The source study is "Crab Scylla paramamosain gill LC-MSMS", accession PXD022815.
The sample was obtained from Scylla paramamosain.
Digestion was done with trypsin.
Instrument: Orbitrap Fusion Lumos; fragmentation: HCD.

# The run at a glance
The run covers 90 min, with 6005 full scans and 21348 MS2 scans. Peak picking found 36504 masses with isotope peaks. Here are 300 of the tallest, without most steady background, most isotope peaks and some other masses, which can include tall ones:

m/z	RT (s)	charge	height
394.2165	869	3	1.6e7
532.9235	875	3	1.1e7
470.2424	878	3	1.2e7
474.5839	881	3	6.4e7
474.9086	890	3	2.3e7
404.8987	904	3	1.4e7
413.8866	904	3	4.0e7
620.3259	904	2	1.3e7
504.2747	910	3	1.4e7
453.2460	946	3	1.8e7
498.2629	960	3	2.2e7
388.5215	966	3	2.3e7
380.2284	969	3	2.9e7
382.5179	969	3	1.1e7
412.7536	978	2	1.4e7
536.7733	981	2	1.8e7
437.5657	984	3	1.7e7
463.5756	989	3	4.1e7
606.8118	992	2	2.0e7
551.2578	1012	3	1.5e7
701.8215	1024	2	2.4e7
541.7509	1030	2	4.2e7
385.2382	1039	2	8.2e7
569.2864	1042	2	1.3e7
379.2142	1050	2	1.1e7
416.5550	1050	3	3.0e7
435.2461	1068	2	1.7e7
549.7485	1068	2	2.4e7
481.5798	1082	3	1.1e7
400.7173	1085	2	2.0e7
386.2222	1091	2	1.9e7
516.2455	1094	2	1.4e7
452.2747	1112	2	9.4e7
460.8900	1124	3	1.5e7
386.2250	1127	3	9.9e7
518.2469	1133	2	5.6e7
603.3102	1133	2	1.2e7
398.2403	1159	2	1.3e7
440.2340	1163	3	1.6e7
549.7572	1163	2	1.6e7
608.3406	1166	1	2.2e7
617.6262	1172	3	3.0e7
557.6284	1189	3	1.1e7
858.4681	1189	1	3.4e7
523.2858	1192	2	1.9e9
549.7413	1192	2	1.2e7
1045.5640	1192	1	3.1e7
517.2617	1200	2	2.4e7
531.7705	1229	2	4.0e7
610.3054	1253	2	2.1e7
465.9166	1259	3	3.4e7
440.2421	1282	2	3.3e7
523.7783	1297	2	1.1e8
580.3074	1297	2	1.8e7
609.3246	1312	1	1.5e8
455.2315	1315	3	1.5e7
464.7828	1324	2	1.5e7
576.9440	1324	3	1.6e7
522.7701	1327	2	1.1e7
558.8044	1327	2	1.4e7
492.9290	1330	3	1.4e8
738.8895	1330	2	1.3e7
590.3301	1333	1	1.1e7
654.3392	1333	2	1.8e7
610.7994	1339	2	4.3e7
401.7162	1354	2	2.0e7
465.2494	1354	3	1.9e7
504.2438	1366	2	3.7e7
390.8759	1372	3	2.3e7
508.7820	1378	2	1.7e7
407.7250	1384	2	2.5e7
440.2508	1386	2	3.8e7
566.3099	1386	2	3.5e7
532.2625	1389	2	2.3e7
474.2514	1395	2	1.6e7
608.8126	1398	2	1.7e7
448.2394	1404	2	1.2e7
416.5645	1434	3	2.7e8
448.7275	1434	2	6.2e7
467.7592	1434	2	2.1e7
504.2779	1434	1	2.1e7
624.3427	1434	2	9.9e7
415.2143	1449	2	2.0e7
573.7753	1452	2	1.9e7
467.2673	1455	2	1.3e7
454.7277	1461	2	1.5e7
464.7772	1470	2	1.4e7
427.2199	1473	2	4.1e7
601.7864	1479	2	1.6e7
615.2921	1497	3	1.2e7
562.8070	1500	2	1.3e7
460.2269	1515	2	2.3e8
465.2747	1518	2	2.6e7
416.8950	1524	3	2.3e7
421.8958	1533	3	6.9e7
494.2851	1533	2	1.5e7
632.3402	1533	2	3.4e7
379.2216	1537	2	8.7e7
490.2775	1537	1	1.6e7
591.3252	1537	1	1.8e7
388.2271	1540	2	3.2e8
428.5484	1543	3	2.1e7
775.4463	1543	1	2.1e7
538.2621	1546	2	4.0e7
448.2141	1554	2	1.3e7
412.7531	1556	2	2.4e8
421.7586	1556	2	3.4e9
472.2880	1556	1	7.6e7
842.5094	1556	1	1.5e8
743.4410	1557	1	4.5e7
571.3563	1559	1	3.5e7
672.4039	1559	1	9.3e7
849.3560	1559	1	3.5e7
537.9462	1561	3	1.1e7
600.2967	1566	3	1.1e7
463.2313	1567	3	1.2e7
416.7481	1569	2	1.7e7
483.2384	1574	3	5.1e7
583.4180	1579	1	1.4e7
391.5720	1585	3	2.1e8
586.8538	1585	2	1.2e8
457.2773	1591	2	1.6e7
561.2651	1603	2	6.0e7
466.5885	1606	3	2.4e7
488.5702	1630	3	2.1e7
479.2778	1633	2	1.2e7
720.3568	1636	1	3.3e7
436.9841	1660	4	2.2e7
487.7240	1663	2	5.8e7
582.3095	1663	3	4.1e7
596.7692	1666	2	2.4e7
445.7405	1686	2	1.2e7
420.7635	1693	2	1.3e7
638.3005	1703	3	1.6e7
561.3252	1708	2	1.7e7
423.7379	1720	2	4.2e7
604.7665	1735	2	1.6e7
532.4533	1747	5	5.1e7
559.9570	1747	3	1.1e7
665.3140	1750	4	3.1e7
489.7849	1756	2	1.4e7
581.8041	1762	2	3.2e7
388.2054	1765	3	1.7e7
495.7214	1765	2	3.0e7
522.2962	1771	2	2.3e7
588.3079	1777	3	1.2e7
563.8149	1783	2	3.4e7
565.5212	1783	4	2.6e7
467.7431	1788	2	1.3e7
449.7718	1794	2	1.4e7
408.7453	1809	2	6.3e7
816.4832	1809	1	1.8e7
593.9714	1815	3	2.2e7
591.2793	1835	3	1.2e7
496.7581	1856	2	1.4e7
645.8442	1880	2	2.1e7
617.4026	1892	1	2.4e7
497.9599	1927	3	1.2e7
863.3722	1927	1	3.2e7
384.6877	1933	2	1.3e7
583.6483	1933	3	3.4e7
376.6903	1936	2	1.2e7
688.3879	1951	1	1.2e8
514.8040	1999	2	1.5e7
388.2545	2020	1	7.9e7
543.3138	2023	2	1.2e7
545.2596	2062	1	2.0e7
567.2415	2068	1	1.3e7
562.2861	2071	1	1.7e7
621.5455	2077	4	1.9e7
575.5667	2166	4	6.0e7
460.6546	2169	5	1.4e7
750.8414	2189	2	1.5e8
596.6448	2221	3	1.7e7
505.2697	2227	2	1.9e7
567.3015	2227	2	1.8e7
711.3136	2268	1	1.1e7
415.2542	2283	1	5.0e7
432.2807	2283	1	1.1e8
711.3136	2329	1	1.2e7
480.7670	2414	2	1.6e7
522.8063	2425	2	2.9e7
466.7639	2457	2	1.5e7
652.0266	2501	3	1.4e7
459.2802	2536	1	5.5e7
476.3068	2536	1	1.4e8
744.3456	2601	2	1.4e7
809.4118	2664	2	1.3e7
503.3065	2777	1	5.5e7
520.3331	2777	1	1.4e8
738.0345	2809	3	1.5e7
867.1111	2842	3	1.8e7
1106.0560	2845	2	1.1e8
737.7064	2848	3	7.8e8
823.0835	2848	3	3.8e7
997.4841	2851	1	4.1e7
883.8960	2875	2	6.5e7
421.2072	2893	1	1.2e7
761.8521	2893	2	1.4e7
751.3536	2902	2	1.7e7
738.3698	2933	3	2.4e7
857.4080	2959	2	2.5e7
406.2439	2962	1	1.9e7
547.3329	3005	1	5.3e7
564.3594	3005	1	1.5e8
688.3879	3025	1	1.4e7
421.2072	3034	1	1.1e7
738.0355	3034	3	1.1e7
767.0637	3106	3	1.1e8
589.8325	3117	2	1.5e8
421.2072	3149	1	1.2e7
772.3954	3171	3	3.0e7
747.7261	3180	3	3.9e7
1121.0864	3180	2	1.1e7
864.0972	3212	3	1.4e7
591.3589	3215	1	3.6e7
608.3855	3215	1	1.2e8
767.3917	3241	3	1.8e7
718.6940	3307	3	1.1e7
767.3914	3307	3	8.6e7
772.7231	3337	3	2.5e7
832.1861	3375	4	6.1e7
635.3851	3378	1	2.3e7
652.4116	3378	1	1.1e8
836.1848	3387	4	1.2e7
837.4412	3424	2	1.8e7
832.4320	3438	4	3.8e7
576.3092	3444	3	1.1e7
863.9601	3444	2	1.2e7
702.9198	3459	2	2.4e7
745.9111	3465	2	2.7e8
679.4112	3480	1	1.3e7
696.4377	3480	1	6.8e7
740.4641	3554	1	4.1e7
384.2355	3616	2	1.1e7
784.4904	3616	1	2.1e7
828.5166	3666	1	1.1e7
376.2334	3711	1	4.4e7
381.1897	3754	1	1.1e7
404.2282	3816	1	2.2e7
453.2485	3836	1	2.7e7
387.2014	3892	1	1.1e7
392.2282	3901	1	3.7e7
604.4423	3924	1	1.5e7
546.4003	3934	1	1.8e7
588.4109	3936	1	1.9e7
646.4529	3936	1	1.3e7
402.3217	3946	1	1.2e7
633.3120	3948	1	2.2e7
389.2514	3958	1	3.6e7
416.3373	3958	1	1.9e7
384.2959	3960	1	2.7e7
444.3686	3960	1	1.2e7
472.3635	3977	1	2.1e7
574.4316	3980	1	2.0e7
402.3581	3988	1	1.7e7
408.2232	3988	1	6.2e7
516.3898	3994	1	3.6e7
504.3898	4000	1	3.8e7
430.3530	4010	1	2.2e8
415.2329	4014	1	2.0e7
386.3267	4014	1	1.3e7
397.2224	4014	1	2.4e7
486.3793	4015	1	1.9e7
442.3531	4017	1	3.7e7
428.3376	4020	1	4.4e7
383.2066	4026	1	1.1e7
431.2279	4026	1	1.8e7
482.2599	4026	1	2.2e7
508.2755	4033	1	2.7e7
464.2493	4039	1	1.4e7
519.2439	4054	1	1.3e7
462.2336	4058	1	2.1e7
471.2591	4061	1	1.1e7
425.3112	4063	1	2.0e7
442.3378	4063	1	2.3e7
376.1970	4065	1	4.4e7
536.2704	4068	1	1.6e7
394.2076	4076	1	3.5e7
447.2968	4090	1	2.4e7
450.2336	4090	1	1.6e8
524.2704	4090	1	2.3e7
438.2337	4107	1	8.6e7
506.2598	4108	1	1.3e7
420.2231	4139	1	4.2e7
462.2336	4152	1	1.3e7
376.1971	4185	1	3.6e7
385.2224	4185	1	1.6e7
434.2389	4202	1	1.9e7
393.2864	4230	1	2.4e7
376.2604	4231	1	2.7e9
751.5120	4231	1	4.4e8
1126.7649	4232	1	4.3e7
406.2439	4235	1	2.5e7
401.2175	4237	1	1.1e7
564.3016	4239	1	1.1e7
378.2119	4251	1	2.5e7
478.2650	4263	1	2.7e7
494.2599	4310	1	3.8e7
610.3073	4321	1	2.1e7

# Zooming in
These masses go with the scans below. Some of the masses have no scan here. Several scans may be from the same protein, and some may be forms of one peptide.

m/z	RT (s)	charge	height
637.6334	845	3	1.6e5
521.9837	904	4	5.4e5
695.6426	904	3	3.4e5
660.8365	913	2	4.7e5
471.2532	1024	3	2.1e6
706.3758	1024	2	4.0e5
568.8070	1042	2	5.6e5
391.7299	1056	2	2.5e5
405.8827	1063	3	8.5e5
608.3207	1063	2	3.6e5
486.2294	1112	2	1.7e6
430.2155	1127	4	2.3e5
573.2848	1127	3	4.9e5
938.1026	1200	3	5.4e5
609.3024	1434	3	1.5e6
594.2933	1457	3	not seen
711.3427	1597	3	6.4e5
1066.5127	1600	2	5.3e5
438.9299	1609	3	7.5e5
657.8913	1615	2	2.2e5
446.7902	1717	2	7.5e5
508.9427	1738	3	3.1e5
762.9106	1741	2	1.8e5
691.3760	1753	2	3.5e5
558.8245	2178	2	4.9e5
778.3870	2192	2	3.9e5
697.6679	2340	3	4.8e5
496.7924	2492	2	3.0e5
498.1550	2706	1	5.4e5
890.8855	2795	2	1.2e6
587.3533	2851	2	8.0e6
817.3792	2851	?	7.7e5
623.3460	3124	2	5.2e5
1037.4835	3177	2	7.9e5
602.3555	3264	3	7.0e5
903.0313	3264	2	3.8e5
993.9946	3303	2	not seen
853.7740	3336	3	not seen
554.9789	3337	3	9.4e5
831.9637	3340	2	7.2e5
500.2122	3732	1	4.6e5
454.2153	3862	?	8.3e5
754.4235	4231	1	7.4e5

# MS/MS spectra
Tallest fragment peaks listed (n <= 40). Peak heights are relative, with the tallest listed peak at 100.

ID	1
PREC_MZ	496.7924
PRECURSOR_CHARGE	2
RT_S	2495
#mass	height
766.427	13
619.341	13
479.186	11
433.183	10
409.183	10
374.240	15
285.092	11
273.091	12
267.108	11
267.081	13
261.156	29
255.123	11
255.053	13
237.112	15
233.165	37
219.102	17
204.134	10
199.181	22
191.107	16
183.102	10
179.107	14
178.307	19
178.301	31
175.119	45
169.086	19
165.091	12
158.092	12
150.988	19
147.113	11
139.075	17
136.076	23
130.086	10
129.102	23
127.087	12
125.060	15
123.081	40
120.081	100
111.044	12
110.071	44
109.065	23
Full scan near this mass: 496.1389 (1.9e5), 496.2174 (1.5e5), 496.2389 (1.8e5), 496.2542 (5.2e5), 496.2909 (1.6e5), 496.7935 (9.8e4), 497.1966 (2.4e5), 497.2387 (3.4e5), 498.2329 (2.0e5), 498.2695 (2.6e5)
Sequence: LFLSGTLGGK (99%)
Matched peaks: 120.081 (imm F); 233.165 (a2); 261.156 (b2); 129.102 (y1-H2O); 374.240 (b3); 619.341 (b6); 147.113 (y1); 204.134 (y2); 130.086 (y1-NH3)

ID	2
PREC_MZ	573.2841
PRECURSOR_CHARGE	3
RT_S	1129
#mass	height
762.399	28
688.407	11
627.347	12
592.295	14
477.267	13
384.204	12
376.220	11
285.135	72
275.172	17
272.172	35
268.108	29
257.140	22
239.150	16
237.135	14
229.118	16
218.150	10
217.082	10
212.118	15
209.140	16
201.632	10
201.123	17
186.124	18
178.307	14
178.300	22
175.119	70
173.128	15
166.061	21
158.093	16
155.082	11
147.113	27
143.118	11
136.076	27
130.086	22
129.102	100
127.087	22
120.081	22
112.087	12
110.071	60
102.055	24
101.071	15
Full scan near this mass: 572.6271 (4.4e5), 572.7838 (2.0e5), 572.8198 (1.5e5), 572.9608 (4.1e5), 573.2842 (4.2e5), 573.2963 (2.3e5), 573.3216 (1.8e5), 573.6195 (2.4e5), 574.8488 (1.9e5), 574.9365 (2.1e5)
Sequence: FHVEEEGKGIDTTGAK (99%)
Matched peaks: 129.102 (y1-H2O); 285.135 (b2); 110.071 (imm H); 762.399 (y8); 147.113 (y1); 102.055 (imm E); 257.140 (a2); 120.081 (imm F); 130.086 (y1-NH3); 201.123 (y2-NH3); 275.172 (y3); 592.295 (y6); 477.267 (y5); 384.204 (b3); 376.220 (y4); 218.150 (y2)

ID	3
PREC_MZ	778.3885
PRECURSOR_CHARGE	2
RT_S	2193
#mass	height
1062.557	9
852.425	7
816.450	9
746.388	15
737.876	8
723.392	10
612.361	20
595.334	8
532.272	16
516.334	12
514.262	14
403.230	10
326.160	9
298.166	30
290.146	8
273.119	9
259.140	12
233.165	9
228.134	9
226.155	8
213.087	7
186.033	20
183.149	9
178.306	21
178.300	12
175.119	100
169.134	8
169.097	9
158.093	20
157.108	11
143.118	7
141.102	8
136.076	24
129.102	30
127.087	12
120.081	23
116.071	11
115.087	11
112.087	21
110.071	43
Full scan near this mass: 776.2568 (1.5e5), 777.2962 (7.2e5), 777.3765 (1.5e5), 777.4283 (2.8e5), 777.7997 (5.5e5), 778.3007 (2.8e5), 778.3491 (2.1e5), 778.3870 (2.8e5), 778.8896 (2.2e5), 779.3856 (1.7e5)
Sequence: RWSPIM(+15.99)FASTSTR (60%)
Matched peaks: 175.119 (y1); 120.081 (imm F); 112.087 (imm R-NH3); 158.093 (y1-NH3); 746.388 (p-CH4SO++); 259.140 (y2-NH3); 157.108 (y1-H2O); 723.392 (b6-CH4SO); 1062.557 (y10-CH4SO); 326.160 (b2-NH3); 852.425 (y8-CH4SO)

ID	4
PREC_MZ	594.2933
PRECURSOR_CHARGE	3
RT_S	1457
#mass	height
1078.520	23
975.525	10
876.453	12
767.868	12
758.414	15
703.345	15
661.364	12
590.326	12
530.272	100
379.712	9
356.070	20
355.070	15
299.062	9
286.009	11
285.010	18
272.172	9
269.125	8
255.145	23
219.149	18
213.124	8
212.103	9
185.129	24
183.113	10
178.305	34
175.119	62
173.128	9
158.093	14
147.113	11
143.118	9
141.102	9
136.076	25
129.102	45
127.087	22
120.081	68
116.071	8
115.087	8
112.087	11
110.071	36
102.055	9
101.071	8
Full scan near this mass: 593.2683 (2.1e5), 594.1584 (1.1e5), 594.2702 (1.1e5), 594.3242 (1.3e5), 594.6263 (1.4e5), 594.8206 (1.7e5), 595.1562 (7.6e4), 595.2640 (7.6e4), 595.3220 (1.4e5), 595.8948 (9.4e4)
Sequence: VFEGNRPTNSIM(+31.99)VER (35%)
Matched peaks: 120.081 (imm F); 175.119 (y1); 1078.520 (y9); 219.149 (a2); 703.345 (b6); 158.093 (y1-NH3); 767.868 (y13++); 112.087 (imm R-NH3); 102.055 (imm E)

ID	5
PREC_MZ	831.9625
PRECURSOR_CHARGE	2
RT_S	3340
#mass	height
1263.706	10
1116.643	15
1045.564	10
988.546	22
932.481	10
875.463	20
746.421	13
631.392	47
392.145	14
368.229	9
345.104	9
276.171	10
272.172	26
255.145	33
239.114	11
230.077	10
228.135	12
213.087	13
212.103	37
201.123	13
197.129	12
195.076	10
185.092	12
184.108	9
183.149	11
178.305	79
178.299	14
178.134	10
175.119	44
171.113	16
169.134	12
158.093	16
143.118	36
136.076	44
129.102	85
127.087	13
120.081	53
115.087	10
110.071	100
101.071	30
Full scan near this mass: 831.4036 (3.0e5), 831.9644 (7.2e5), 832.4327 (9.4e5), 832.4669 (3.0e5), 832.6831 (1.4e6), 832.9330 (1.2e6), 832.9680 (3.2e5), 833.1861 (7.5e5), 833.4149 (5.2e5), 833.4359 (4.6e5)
Sequence: AVQTFKIEDFVLPR (99%)
Matched peaks: 120.081 (imm F); 631.392 (y5); 175.119 (y1); 143.118 (a2); 255.145 (y2-NH3); 101.071 (imm Q); 272.172 (y2); 988.546 (y8); 875.463 (y7); 171.113 (b2); 158.093 (y1-NH3); 1116.643 (y9); 392.145 (EDF internal); 746.421 (y6); 1263.706 (y10); 368.229 (y3-NH3)

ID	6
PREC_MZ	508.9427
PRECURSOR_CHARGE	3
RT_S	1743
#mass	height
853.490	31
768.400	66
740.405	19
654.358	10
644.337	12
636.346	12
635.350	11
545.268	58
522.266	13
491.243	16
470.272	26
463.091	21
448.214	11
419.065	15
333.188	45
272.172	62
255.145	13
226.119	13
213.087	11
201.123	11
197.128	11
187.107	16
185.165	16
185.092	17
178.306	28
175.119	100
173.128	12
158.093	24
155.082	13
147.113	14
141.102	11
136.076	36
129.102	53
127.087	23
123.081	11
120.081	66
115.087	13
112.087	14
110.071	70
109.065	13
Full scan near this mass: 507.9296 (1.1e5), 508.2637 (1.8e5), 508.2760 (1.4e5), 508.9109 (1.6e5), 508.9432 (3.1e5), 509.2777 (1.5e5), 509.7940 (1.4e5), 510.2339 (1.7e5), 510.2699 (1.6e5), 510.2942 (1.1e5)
Sequence: RLEAPSNIVPDSAR (99%)
Matched peaks: 175.119 (y1); 768.400 (b7); 545.268 (y5); 333.188 (y3); 470.272 (b4); 158.093 (y1-NH3); 127.087 (b2-NH3++); 740.405 (a7); 112.087 (imm R-NH3); 644.337 (y6); 636.346 (b6-H2O); 448.214 (y4); 654.358 (b6)

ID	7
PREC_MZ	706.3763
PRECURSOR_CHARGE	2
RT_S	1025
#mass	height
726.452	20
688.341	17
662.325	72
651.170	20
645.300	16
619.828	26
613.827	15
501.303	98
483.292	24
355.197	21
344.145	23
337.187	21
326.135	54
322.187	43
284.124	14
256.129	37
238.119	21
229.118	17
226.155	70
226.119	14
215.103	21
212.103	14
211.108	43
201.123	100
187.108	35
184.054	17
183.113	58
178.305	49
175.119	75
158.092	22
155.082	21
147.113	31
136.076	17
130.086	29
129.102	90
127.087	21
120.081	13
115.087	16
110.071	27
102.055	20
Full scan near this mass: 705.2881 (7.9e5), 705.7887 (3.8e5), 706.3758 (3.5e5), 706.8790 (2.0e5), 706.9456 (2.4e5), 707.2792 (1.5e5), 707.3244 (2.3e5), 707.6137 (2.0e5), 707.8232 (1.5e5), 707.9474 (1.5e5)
Sequence: EVDVENPKPGTVK (90%)
Matched peaks: 201.123 (a2); 501.303 (y5); 129.102 (y1-H2O); 326.135 (b3-H2O); 211.108 (b2-H2O); 256.129 (PGT internal); 147.113 (y1); 130.086 (y1-NH3); 483.292 (y5-H2O); 344.145 (b3); 355.197 (PGTV internal); 238.119 (PGT-H2O internal); 102.055 (a1); 726.452 (y7); 229.118 (b2)

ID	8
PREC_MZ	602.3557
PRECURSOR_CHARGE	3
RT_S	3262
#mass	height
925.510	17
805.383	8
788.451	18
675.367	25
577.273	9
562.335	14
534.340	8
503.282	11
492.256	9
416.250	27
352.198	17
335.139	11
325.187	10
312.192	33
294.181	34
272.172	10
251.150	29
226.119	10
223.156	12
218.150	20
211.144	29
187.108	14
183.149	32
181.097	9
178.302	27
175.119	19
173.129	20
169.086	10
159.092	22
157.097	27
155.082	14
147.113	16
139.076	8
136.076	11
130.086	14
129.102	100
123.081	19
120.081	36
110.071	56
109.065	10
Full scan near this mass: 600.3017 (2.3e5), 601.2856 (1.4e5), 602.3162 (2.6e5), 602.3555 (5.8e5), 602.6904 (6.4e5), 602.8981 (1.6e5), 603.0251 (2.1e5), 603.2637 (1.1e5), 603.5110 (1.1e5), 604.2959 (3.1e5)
Sequence: GVVSLPLTIHLTASPTAK (90%)
Matched peaks: 129.102 (a2); 110.071 (imm H); 294.181 (PLT-H2O internal); 312.192 (PLT internal); 183.149 (LP-CO internal); 251.150 (IH internal); 211.144 (LP internal); 157.097 (b2); 416.250 (y4); 675.367 (y7); 218.150 (y2); 788.451 (y8); 925.510 (y9); 352.198 (TIH internal); 147.113 (y1); 130.086 (y1-NH3); 562.335 (PLTIH internal); 187.108 (VS internal); 223.156 (IH-CO internal); 503.282 (y5); 325.187 (b4-H2O)

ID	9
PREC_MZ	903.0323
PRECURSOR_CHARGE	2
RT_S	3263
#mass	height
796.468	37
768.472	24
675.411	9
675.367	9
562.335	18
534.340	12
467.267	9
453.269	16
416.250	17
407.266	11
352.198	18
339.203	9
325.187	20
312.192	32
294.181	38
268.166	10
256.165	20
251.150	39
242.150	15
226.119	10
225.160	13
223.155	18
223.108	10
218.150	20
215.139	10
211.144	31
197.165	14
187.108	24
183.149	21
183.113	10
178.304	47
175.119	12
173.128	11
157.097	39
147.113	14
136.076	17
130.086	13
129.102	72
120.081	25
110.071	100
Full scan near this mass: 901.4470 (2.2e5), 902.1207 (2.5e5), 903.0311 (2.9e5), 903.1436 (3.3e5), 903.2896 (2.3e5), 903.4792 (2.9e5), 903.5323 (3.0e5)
The same neutral mass as scan 8, at another charge and at about the same time. Shared peaks include that scan's b2, y1, y2, y4 and y7.
Sequence: GVVSLPLTIHLTASPTAK (90%)
Matched peaks: 110.071 (imm H); 129.102 (a2); 157.097 (b2); 294.181 (PLT-H2O internal); 312.192 (PLT internal); 218.150 (y2); 256.165 (b3); 325.187 (b4-H2O); 562.335 (PLTIH internal); 352.198 (TIH internal); 416.250 (y4); 147.113 (y1); 130.086 (y1-NH3); 675.367 (y7)

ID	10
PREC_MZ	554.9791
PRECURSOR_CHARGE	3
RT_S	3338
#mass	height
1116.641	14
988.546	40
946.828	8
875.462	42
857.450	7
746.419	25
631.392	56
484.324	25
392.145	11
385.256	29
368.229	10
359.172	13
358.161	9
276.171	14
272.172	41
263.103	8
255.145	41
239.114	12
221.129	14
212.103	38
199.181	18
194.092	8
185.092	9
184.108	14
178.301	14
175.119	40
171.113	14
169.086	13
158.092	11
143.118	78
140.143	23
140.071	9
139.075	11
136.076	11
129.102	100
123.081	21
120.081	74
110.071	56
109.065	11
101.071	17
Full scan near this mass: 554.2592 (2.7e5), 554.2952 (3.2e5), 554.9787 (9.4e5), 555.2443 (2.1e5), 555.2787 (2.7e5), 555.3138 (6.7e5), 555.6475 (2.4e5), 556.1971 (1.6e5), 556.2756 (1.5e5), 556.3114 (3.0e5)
The same neutral mass as scan 5, in a different charge state and at about the same time. The peaks in common include that scan's b2, y1, y2, y5, y6, y7, y8 and y9.
Sequence: AVQTFKIEDFVLPR (99%)
Matched peaks: 143.118 (a2); 120.081 (imm F); 631.392 (y5); 875.462 (y7); 255.145 (y2-NH3); 272.172 (y2); 175.119 (y1); 988.546 (y8); 385.256 (y3); 746.419 (y6); 484.324 (y4); 101.071 (imm Q); 1116.641 (y9); 276.171 (FK internal); 171.113 (b2); 158.092 (y1-NH3); 392.145 (EDF internal); 368.229 (y3-NH3); 358.161 (IED internal); 263.103 (DF internal); 857.450 (y7-H2O)

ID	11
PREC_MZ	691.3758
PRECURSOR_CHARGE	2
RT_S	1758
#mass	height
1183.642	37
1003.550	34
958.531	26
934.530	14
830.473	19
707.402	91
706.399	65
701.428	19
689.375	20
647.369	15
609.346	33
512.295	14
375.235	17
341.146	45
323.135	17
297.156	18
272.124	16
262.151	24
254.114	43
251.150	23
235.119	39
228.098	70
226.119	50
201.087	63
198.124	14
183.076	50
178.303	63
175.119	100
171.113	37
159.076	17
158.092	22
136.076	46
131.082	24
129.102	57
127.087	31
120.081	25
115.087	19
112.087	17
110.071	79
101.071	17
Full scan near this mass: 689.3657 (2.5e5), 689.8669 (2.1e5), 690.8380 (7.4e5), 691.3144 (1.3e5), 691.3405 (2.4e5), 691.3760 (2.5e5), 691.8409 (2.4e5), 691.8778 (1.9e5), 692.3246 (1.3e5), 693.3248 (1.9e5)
Sequence: TPPQQETLAQLR (90%)
Matched peaks: 175.119 (y1); 171.113 (a2); 1183.642 (y10); 958.531 (y8); 158.092 (y1-NH3); 830.473 (y7); 701.428 (y6); 101.071 (imm Q); 112.087 (imm R-NH3)

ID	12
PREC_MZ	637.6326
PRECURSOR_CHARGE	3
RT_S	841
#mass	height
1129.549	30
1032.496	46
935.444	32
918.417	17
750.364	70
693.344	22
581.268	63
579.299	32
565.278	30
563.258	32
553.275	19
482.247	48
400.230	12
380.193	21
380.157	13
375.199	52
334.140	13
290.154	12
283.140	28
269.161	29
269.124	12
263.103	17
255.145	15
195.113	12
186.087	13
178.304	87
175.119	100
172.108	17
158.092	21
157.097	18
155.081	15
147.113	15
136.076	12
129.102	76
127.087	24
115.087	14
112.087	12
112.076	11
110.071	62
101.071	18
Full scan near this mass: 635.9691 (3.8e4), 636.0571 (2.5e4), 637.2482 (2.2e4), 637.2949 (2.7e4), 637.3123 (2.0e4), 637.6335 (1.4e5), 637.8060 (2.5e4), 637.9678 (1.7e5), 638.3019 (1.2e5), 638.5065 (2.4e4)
Sequence: GGSPPGQGGSPPGQGGGPP(+15.99)GHR (40%)
Matched peaks: 175.119 (y1); 750.364 (y8); 581.268 (b7); 110.071 (imm H); 482.247 (y4); 1032.496 (y11); 935.444 (y10); 579.299 (y5); 563.258 (b7-H2O); 1129.549 (y12); 565.278 (y12++); 283.140 (PGQ internal); 127.087 (PG-CO internal); 693.344 (y7); 380.193 (PPGQ internal); 158.092 (y1-NH3); 553.275 (a7); 101.071 (imm Q); 918.417 (y10-NH3); 155.081 (PG internal); 186.087 (GQ internal); 269.124 (GGGP internal); 195.113 (PP internal); 112.087 (imm R-NH3); 290.154 (y5++)

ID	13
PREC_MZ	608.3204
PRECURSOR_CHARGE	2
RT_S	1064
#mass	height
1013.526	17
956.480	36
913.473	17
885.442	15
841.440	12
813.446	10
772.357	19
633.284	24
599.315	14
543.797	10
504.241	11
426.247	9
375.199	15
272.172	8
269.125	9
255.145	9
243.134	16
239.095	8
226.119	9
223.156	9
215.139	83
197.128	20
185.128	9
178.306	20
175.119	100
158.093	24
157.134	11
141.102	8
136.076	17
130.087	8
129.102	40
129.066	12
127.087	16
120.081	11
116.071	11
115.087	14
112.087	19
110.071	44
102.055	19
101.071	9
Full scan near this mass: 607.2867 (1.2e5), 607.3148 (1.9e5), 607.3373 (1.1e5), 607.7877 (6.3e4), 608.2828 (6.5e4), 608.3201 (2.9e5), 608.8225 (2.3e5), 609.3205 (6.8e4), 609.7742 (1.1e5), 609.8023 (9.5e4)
Sequence: EIALREEAER (99%)
Matched peaks: 175.119 (y1); 215.139 (a2); 956.480 (y8-NH3); 633.284 (y5); 158.093 (y1-NH3); 102.055 (a1); 772.357 (y6-NH3); 112.087 (imm R-NH3); 243.134 (b2); 885.442 (y7-NH3); 375.199 (y3); 599.315 (p-H2O++); 841.440 (b7); 157.134 (IA-CO internal); 504.241 (y4); 813.446 (a7); 543.797 (y9++); 185.128 (IA internal)

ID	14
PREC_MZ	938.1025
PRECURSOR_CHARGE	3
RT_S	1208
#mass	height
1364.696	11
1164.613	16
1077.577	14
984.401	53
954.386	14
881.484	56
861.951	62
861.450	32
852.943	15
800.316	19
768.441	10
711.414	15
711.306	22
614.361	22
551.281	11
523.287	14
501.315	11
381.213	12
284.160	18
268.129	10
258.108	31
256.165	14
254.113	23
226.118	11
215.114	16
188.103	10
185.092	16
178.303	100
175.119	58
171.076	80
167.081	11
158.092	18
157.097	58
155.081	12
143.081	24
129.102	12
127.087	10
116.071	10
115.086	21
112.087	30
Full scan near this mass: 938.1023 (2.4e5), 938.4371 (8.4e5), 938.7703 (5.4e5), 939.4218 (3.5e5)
Sequence: no peptide assigned

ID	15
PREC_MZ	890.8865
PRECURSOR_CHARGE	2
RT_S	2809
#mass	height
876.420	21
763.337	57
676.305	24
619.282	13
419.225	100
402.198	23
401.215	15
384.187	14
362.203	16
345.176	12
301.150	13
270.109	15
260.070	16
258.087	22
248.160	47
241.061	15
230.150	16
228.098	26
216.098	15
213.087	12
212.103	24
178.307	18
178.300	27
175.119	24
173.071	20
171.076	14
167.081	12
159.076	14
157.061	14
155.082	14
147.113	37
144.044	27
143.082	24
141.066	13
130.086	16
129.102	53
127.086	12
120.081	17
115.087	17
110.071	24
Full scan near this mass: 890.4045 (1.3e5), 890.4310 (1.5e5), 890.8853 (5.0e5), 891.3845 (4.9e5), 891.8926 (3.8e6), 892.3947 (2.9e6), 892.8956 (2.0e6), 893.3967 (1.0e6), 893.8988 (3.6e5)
Sequence: not identified

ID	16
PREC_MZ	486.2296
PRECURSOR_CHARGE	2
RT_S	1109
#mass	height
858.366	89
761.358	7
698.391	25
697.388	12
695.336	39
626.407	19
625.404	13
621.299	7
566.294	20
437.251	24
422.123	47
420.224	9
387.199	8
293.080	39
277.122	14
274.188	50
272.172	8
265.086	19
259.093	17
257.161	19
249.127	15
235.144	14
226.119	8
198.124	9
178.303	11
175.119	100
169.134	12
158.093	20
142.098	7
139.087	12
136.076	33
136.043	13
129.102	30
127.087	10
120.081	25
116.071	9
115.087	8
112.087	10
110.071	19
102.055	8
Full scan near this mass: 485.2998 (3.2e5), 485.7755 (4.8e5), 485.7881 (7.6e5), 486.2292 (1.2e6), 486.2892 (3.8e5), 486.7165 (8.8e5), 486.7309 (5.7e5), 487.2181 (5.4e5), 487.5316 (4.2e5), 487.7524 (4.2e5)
Sequence: no reliable match

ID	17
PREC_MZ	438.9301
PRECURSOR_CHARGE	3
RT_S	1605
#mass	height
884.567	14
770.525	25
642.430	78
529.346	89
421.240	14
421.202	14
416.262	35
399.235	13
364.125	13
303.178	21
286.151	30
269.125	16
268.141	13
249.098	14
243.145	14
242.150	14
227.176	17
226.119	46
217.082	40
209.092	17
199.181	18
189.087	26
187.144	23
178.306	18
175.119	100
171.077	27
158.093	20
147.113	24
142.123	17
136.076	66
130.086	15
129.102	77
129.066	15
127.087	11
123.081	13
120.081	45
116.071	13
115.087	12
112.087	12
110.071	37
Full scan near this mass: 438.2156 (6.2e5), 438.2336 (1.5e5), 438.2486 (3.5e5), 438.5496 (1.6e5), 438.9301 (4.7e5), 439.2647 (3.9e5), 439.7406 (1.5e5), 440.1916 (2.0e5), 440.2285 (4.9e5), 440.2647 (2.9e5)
Sequence: ITDTNKLLLQR (99%)
Matched peaks: 175.119 (y1); 529.346 (y4); 642.430 (y5); 416.262 (y3); 286.151 (y2-NH3); 770.525 (y6); 187.144 (a2); 303.178 (y2); 158.093 (y1-NH3); 884.567 (y7); 399.235 (y3-NH3); 112.087 (imm R-NH3)

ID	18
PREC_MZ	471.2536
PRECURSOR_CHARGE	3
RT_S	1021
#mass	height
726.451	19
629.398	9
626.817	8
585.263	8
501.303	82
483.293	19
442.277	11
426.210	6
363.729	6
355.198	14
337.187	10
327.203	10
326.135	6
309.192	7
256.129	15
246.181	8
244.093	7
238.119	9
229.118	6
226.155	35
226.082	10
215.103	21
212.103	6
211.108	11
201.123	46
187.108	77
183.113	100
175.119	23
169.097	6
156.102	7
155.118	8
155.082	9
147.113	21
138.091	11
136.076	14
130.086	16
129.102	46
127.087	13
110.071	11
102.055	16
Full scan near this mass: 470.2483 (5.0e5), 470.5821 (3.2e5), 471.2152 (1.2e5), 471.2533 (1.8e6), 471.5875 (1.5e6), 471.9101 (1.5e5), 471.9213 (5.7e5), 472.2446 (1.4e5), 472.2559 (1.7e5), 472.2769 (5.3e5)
Same neutral mass as scan 7, at another charge and at about the same time. Recurring here: that scan's b2, y1, y5 and y7.
Sequence: EVDVENPKPGTVK (99%)
Matched peaks: 501.303 (y5); 201.123 (a2); 129.102 (y1-H2O); 147.113 (y1); 726.451 (y7); 483.293 (y5-H2O); 102.055 (a1); 130.086 (y1-NH3); 256.129 (PGT internal); 355.198 (PGTV internal); 211.108 (b2-H2O); 629.398 (y6); 238.119 (PGT-H2O internal); 246.181 (y2); 229.118 (b2); 326.135 (b3-H2O); 363.729 (y7++)

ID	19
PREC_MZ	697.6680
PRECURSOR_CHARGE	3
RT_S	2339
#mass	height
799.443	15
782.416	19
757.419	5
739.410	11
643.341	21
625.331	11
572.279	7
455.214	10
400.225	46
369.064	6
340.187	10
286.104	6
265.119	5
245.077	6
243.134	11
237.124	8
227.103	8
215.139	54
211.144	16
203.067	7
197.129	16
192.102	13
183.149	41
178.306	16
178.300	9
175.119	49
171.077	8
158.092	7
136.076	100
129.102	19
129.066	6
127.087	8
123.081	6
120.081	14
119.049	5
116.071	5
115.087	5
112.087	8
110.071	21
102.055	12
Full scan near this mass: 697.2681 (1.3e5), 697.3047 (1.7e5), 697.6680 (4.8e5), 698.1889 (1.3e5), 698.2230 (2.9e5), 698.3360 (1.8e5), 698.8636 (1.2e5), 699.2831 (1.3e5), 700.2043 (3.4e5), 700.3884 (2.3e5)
Sequence: ELYTSDEPIEDPIEERR (60%)
Matched peaks: 136.076 (imm Y); 215.139 (a2); 175.119 (y1); 400.225 (y6++); 183.149 (PI-CO internal); 782.416 (y6-NH3); 211.144 (PI internal); 799.443 (y6); 102.055 (a1); 625.331 (PIEER internal); 243.134 (b2); 455.214 (DEPI internal); 340.187 (EPI internal); 237.124 (YT-CO internal); 112.087 (imm R-NH3); 227.103 (EP internal); 203.067 (SD internal); 572.279 (y4-NH3); 158.092 (y1-NH3); 245.077 (DE internal); 265.119 (YT internal)

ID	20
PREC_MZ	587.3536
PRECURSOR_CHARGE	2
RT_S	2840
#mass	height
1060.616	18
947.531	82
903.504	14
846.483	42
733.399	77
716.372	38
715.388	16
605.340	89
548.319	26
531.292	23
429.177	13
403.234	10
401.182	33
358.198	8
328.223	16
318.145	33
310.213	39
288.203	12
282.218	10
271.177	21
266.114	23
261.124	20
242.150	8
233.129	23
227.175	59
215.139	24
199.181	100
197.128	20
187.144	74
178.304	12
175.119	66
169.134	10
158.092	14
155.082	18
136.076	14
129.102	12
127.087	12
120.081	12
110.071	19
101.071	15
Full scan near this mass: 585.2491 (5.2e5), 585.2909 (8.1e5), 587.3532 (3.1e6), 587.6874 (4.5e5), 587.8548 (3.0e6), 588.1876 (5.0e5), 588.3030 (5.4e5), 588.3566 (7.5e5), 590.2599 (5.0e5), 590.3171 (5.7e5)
Sequence: ILTIQGPYLR (99%)
Matched peaks: 199.181 (a2); 605.340 (y5); 947.531 (y8); 733.399 (y6); 187.144 (LT-CO internal); 175.119 (y1); 227.175 (b2); 846.483 (y7); 310.213 (b3-H2O); 716.372 (y6-NH3); 318.145 (GPY internal); 548.319 (y4); 215.139 (LT internal); 233.129 (PY-CO internal); 531.292 (y4-NH3); 271.177 (y2-NH3); 261.124 (PY internal); 197.128 (LT-H2O internal); 155.082 (GP internal); 1060.616 (y9); 328.223 (b3); 101.071 (imm Q); 136.076 (imm Y); 158.092 (y1-NH3); 127.087 (GP-CO internal); 288.203 (y2); 242.150 (IQ internal)

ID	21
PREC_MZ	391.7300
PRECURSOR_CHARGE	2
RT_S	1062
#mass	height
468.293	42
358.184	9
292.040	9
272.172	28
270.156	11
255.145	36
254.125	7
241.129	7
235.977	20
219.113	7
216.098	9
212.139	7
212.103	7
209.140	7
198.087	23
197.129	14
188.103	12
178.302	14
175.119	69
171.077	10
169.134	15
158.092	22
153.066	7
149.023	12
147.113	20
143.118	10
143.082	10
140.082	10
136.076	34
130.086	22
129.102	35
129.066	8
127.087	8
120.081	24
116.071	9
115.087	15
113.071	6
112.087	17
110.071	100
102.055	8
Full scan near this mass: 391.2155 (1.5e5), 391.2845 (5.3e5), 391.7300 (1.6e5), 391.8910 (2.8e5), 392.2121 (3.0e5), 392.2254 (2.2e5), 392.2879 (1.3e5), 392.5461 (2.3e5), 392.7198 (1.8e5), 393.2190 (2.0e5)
Sequence: NTVPVPR (90%)
Matched peaks: 175.119 (y1); 468.293 (y4); 255.145 (y2-NH3); 272.172 (y2); 198.087 (b2-H2O); 158.092 (y1-NH3); 112.087 (imm R-NH3); 188.103 (a2); 216.098 (b2)

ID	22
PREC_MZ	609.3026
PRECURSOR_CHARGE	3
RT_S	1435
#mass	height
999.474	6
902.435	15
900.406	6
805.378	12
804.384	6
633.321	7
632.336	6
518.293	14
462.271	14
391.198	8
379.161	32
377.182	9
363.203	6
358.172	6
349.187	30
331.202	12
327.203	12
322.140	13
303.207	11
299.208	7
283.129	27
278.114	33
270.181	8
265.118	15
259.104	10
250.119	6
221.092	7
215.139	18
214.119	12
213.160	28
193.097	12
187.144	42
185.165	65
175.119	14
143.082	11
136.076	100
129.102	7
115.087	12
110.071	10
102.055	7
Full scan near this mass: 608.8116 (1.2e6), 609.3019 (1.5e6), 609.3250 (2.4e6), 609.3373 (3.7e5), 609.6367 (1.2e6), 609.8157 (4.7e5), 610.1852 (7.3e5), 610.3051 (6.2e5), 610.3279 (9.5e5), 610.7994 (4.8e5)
Sequence: AAEVSGNVVVAEETEGHK (60%)
Matched peaks: 115.087 (a2); 143.082 (b2); 110.071 (imm H); 129.102 (y1-H2O); 102.055 (imm E); 900.406 (y8); 999.474 (y9)

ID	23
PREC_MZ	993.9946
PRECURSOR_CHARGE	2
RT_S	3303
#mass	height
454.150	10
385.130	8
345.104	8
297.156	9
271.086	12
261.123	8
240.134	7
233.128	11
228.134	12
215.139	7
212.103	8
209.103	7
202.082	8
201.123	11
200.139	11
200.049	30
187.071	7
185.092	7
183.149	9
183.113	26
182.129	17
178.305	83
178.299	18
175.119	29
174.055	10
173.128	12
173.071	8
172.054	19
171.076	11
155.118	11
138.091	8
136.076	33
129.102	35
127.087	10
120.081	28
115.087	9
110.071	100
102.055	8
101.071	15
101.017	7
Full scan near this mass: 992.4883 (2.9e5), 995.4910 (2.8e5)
Sequence: none found

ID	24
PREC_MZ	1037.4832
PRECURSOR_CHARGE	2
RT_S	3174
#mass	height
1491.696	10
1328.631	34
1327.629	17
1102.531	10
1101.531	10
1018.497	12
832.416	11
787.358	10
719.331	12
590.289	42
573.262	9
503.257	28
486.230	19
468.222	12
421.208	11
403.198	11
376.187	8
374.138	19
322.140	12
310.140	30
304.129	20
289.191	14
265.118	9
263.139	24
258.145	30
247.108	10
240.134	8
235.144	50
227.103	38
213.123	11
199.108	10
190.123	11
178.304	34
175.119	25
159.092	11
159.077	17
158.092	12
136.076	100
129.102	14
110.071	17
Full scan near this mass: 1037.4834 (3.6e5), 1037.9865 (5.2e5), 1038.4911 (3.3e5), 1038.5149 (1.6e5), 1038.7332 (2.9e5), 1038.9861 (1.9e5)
Sequence: VYTGVYPEM(+15.99)WIESPSGSR (90%)
Matched peaks: 136.076 (imm Y); 235.144 (a2); 590.289 (y6); 227.103 (PE internal); 258.145 (TGV internal); 503.257 (y5); 175.119 (y1); 263.139 (b2); 304.129 (YTG-H2O internal); 374.138 (PEM(+15.99) internal); 486.230 (y5-NH3); 159.077 (TG internal); 1327.629 (y12-CH4SO); 1018.497 (y9); 719.331 (y7); 158.092 (y1-NH3); 322.140 (YTG internal); 832.416 (y8); 159.092 (imm W); 403.198 (b4-H2O); 421.208 (b4); 199.108 (PE-CO internal); 247.108 (YT-H2O internal); 1102.531 (y10-CH4SO 13C); 1101.531 (y10-CH4SO); 265.118 (YT internal); 573.262 (y6-NH3); 240.134 (TGV-H2O internal)

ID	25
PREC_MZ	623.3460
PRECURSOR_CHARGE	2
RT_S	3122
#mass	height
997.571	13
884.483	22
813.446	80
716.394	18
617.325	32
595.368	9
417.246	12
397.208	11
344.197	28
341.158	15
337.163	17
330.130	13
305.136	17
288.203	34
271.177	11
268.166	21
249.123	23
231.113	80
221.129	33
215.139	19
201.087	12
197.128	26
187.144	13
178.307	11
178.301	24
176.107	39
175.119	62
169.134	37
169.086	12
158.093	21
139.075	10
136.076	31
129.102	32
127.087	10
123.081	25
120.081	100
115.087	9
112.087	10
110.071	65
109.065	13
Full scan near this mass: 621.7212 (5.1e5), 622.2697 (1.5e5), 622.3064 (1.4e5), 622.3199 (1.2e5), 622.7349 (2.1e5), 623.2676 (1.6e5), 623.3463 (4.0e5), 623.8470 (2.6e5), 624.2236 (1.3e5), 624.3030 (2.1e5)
Sequence: FTLAPVAEELR (99%)
Matched peaks: 120.081 (imm F); 813.446 (y7); 231.113 (b2-H2O); 175.119 (y1); 169.134 (PV-CO internal); 288.203 (y2); 221.129 (a2); 617.325 (y5); 344.197 (b3-H2O); 197.128 (PV internal); 249.123 (b2); 884.483 (y8); 268.166 (APV internal); 158.093 (y1-NH3); 215.139 (TL internal); 716.394 (y6); 187.144 (TL-CO internal); 997.571 (y9); 330.130 (AEE internal); 201.087 (AE internal); 417.246 (y3); 271.177 (y2-NH3); 397.208 (PVAE internal); 112.087 (imm R-NH3)

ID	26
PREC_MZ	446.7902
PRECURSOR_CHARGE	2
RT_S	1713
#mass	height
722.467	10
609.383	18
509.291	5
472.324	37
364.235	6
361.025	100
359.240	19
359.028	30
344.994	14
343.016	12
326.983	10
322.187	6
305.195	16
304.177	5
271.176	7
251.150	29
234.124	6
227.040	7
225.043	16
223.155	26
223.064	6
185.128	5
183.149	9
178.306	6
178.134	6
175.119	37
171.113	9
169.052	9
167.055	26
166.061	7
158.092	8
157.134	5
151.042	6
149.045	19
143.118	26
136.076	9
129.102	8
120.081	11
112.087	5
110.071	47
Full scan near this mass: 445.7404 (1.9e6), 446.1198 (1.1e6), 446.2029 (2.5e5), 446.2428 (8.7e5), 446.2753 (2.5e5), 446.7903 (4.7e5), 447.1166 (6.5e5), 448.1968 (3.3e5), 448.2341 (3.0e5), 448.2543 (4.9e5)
Sequence: AVLHIALR (98%)
Matched peaks: 110.071 (imm H); 175.119 (y1); 472.324 (y4); 143.118 (a2); 359.240 (y3); 609.383 (y5); 305.195 (y5++); 722.467 (y6); 171.113 (b2); 158.092 (y1-NH3); 271.176 (y2-NH3); 364.235 (LHI internal); 322.187 (HIA internal); 112.087 (imm R-NH3)

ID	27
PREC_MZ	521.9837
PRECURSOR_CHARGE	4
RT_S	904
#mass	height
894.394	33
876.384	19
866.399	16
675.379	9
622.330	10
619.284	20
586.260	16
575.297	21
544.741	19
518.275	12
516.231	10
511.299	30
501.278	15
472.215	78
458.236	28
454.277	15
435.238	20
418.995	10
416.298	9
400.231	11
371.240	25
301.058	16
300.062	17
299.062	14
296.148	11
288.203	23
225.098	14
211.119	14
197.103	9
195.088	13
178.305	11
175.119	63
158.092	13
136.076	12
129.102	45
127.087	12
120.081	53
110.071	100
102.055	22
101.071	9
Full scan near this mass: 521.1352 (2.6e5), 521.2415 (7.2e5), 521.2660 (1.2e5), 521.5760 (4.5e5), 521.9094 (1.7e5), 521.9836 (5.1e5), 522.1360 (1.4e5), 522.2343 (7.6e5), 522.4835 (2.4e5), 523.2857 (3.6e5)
Sequence: AREDFSTSHGTQEGM(+15.99)M(+15.99)IR (90%)
Matched peaks: 110.071 (imm H); 472.215 (b4); 175.119 (y1); 120.081 (imm F); 894.394 (b8); 371.240 (y3-CH4SO); 288.203 (y2); 102.055 (imm E); 575.297 (y5-CH4SO); 619.284 (b5); 435.238 (y3); 544.741 (b10++); 876.384 (b8-H2O); 586.260 (b11-H2O++); 866.399 (a8); 225.098 (SH internal); 211.119 (b2-NH3); 158.092 (y1-NH3); 195.088 (HG internal); 518.275 (y4-CH4SO); 516.231 (b9++); 101.071 (imm Q); 197.103 (SH-CO internal)

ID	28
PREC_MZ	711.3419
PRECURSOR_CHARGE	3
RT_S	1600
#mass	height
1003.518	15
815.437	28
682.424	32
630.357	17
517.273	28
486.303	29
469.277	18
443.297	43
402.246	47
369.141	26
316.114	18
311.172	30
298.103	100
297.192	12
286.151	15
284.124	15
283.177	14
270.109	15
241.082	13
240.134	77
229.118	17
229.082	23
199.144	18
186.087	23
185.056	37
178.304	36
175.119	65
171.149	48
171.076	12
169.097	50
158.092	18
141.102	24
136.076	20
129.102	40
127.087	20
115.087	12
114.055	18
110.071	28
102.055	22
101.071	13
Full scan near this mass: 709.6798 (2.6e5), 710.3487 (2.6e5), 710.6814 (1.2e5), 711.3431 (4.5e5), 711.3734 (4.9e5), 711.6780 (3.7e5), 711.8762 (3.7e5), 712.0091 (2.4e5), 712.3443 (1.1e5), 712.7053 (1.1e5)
Sequence: VVEEGTGQEAESTGQLDVQR (90%)
Matched peaks: 298.103 (EEG-H2O internal); 175.119 (y1); 171.149 (a2); 402.246 (y3); 815.437 (y7); 517.273 (y4); 102.055 (imm E); 199.144 (b2); 158.092 (y1-NH3); 316.114 (EEG internal); 630.357 (y5); 1003.518 (y9); 286.151 (y2-NH3); 101.071 (imm Q)

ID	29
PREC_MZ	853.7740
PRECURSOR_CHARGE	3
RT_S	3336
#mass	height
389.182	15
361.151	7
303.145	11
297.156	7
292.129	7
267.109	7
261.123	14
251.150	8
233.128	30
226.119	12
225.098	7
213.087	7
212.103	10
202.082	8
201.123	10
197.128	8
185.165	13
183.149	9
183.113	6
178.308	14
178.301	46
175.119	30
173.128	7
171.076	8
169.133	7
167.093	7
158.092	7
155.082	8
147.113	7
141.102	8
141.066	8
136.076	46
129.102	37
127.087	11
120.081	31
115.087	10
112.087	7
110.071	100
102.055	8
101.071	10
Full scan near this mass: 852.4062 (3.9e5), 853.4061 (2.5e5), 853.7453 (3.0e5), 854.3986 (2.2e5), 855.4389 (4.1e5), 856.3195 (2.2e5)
Sequence: none found

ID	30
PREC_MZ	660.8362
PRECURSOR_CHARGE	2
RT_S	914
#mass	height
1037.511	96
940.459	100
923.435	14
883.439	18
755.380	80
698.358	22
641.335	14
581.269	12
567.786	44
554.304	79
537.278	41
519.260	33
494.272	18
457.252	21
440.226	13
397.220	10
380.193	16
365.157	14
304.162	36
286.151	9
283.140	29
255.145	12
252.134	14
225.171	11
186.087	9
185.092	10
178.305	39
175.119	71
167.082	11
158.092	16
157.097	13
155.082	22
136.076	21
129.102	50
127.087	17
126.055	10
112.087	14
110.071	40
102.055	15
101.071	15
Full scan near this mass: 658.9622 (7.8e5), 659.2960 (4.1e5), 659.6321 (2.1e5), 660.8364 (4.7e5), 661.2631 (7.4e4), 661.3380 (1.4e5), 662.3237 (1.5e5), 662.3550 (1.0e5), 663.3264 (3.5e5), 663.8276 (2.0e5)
Sequence: VSPPGQGGSPPGQR (99%)
Matched peaks: 940.459 (y10); 1037.511 (y11); 755.380 (y8); 554.304 (y5); 175.119 (y1); 567.786 (y12++); 537.278 (y5-NH3); 519.260 (y11++); 283.140 (PGQ internal); 155.082 (PG internal); 698.358 (y7); 457.252 (y4); 883.439 (y9); 127.087 (PG-CO internal); 158.092 (y1-NH3); 380.193 (PPGQ internal); 101.071 (imm Q); 923.435 (y10-NH3); 112.087 (imm R-NH3); 252.134 (PPG internal); 641.335 (y6); 440.226 (y4-NH3); 157.097 (SP-CO internal); 167.082 (SP-H2O internal); 185.092 (SP internal); 286.151 (y2-NH3); 186.087 (GQ internal)

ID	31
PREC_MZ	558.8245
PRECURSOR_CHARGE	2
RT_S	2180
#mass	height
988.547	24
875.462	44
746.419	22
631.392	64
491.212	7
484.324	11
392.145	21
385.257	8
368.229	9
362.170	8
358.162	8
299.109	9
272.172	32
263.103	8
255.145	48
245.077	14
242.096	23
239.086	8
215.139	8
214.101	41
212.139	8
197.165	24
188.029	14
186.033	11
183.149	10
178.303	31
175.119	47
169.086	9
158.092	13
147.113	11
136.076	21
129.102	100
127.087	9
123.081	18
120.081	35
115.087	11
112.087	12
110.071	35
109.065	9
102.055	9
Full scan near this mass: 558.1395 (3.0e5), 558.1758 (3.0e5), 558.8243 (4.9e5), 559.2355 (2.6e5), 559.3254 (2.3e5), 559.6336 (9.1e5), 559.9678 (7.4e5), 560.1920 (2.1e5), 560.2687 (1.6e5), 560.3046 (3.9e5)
Relative to scan 5, this peptide measures about 546.28 Da lighter. Recurring here: scan 5's y1, y2, y5, y6, y7 and y8.
Sequence: KIEDFVLPR (99%)
Matched peaks: 631.392 (y5); 255.145 (y2-NH3); 175.119 (y1); 875.462 (y7); 120.081 (imm F); 272.172 (y2); 988.547 (y8); 746.419 (y6); 392.145 (EDF internal); 245.077 (ED internal); 158.092 (y1-NH3); 112.087 (imm R-NH3); 484.324 (y4); 368.229 (y3-NH3); 102.055 (imm E); 263.103 (DF internal); 362.170 (DFV internal); 358.162 (IED internal); 385.257 (y3); 491.212 (EDFV internal)

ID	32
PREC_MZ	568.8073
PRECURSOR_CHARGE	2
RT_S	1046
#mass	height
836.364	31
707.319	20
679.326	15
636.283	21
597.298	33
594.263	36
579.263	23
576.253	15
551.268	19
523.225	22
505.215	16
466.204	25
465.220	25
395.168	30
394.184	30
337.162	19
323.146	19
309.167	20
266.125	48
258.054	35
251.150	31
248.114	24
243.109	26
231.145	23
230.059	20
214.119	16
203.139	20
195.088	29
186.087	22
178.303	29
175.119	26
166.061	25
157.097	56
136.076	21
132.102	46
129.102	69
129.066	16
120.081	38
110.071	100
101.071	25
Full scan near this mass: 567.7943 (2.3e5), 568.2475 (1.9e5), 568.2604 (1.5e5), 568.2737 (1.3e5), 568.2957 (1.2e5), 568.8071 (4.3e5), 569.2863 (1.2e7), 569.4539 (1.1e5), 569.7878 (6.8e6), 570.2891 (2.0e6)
Sequence: IHVESPVGGNK (60%)
Matched peaks: 110.071 (imm H); 129.102 (y1-H2O); 251.150 (b2)

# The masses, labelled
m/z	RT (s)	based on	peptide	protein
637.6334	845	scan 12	GGSPPGQGGSPPGQGGGPP(+15.99)GHR (only a guess)	Uncharacterized protein (A0AAW0SQ85), if the peptide is right
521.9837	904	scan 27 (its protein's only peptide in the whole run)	AREDFSTSHGTQEGM(+15.99)M(+15.99)IR	AAA+ ATPase domain-containing protein (A0AAW0V2K9) (rests on one peptide)
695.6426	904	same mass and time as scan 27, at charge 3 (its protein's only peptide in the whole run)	AREDFSTSHGTQEGM(+15.99)M(+15.99)IR	AAA+ ATPase domain-containing protein (A0AAW0V2K9) (rests on one peptide)
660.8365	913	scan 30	VSPPGQGGSPPGQR	Uncharacterized protein (A0AAW0SQ85)
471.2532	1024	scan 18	EVDVENPKPGTVK	Alpha-2-macroglobulin (A0AAW0TWQ8)
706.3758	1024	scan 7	EVDVENPKPGTVK	Alpha-2-macroglobulin (A0AAW0TWQ8)
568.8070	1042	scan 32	IHVESPVGGNK (uncertain)	Alpha-2-macroglobulin (A0AAW0TWQ8), if the peptide is right
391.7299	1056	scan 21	NTVPVPR	SAP domain-containing protein (A0AAW0U5E1)
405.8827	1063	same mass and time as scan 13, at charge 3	EIALREEAER	Moesin/ezrin/radixin homolog 1 (A0AAW0U9Q2)
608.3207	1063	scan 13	EIALREEAER	Moesin/ezrin/radixin homolog 1 (A0AAW0U9Q2)
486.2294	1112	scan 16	unassigned	-
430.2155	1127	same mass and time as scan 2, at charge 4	FHVEEEGKGIDTTGAK	Phosphoglycerate kinase (A0AAW0T060)
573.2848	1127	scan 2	FHVEEEGKGIDTTGAK	Phosphoglycerate kinase (A0AAW0T060)
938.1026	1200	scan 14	unassigned	-
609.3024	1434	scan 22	AAEVSGNVVVAEETEGHK (uncertain)	Uncharacterized protein (A0AAW0SQ85), if the peptide is right
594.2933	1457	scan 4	VFEGNRPTNSIM(+31.99)VER (only a guess)	Glucose-6-phosphate isomerase (A0AAW0TFS4), if the peptide is right
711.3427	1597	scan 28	VVEEGTGQEAESTGQLDVQR	Alpha-2-macroglobulin (A0AAW0TWQ8)
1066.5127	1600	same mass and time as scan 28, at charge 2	VVEEGTGQEAESTGQLDVQR	Alpha-2-macroglobulin (A0AAW0TWQ8)
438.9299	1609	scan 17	ITDTNKLLLQR	Alpha-2-macroglobulin (A0AAW0TWQ8)
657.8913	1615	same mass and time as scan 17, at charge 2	ITDTNKLLLQR	Alpha-2-macroglobulin (A0AAW0TWQ8)
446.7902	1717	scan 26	AVLHIALR	Glucose-6-phosphate isomerase (A0AAW0TFS4)
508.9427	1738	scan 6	RLEAPSNIVPDSAR	Alpha-2-macroglobulin (A0AAW0TWQ8)
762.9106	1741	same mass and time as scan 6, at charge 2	RLEAPSNIVPDSAR	Alpha-2-macroglobulin (A0AAW0TWQ8)
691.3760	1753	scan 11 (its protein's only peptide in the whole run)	TPPQQETLAQLR	Phosphatidylinositol 3-kinase regulatory subunit alpha (A0AAW0TQK3) (rests on one peptide)
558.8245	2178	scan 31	KIEDFVLPR	Alpha-2-macroglobulin (A0AAW0TWQ8)
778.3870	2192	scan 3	RWSPIM(+15.99)FASTSTR (uncertain)	Alpha-2-macroglobulin (A0AAW0TWQ8), if the peptide is right
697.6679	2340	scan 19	ELYTSDEPIEDPIEERR (uncertain)	Moesin/ezrin/radixin homolog 1 (A0AAW0U9Q2), if the peptide is right
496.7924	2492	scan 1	LFLSGTLGGK	Alpha-2-macroglobulin (A0AAW0TWQ8)
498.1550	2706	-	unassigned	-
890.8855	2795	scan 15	unassigned	-
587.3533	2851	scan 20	ILTIQGPYLR	Alpha-2-macroglobulin (A0AAW0TWQ8)
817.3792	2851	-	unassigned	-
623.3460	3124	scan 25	FTLAPVAEELR	Phosphoglycerate kinase (A0AAW0T060)
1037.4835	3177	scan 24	VYTGVYPEM(+15.99)WIESPSGSR	Alpha-2-macroglobulin (A0AAW0TWQ8)
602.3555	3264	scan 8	GVVSLPLTIHLTASPTAK	Alpha-2-macroglobulin (A0AAW0TWQ8)
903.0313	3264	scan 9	GVVSLPLTIHLTASPTAK	Alpha-2-macroglobulin (A0AAW0TWQ8)
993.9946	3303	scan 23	unassigned	-
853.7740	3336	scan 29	unassigned	-
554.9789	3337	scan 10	AVQTFKIEDFVLPR	Alpha-2-macroglobulin (A0AAW0TWQ8)
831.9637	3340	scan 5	AVQTFKIEDFVLPR	Alpha-2-macroglobulin (A0AAW0TWQ8)
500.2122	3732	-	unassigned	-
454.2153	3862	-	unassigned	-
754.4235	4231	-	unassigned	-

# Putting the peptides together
- Scans 1, 5, 6, 7, 8, 9, 10, 17, 18, 20, 24, 28 and 31: 10 peptides of Alpha-2-macroglobulin (O3P69_017494, A0AAW0TWQ8). These scans cover residues 106-115, 150-177, 219-232, 316-335, 527-544, 992-1005, 1330-1340 and 1473-1485 of its 1537 residues. Scans 3 and 32 may belong here too.
- Scans 2 and 25: 2 peptides of Phosphoglycerate kinase (O3P69_008036, A0AAW0T060). These scans cover residues 74-84 and 122-137 of its 415 residues.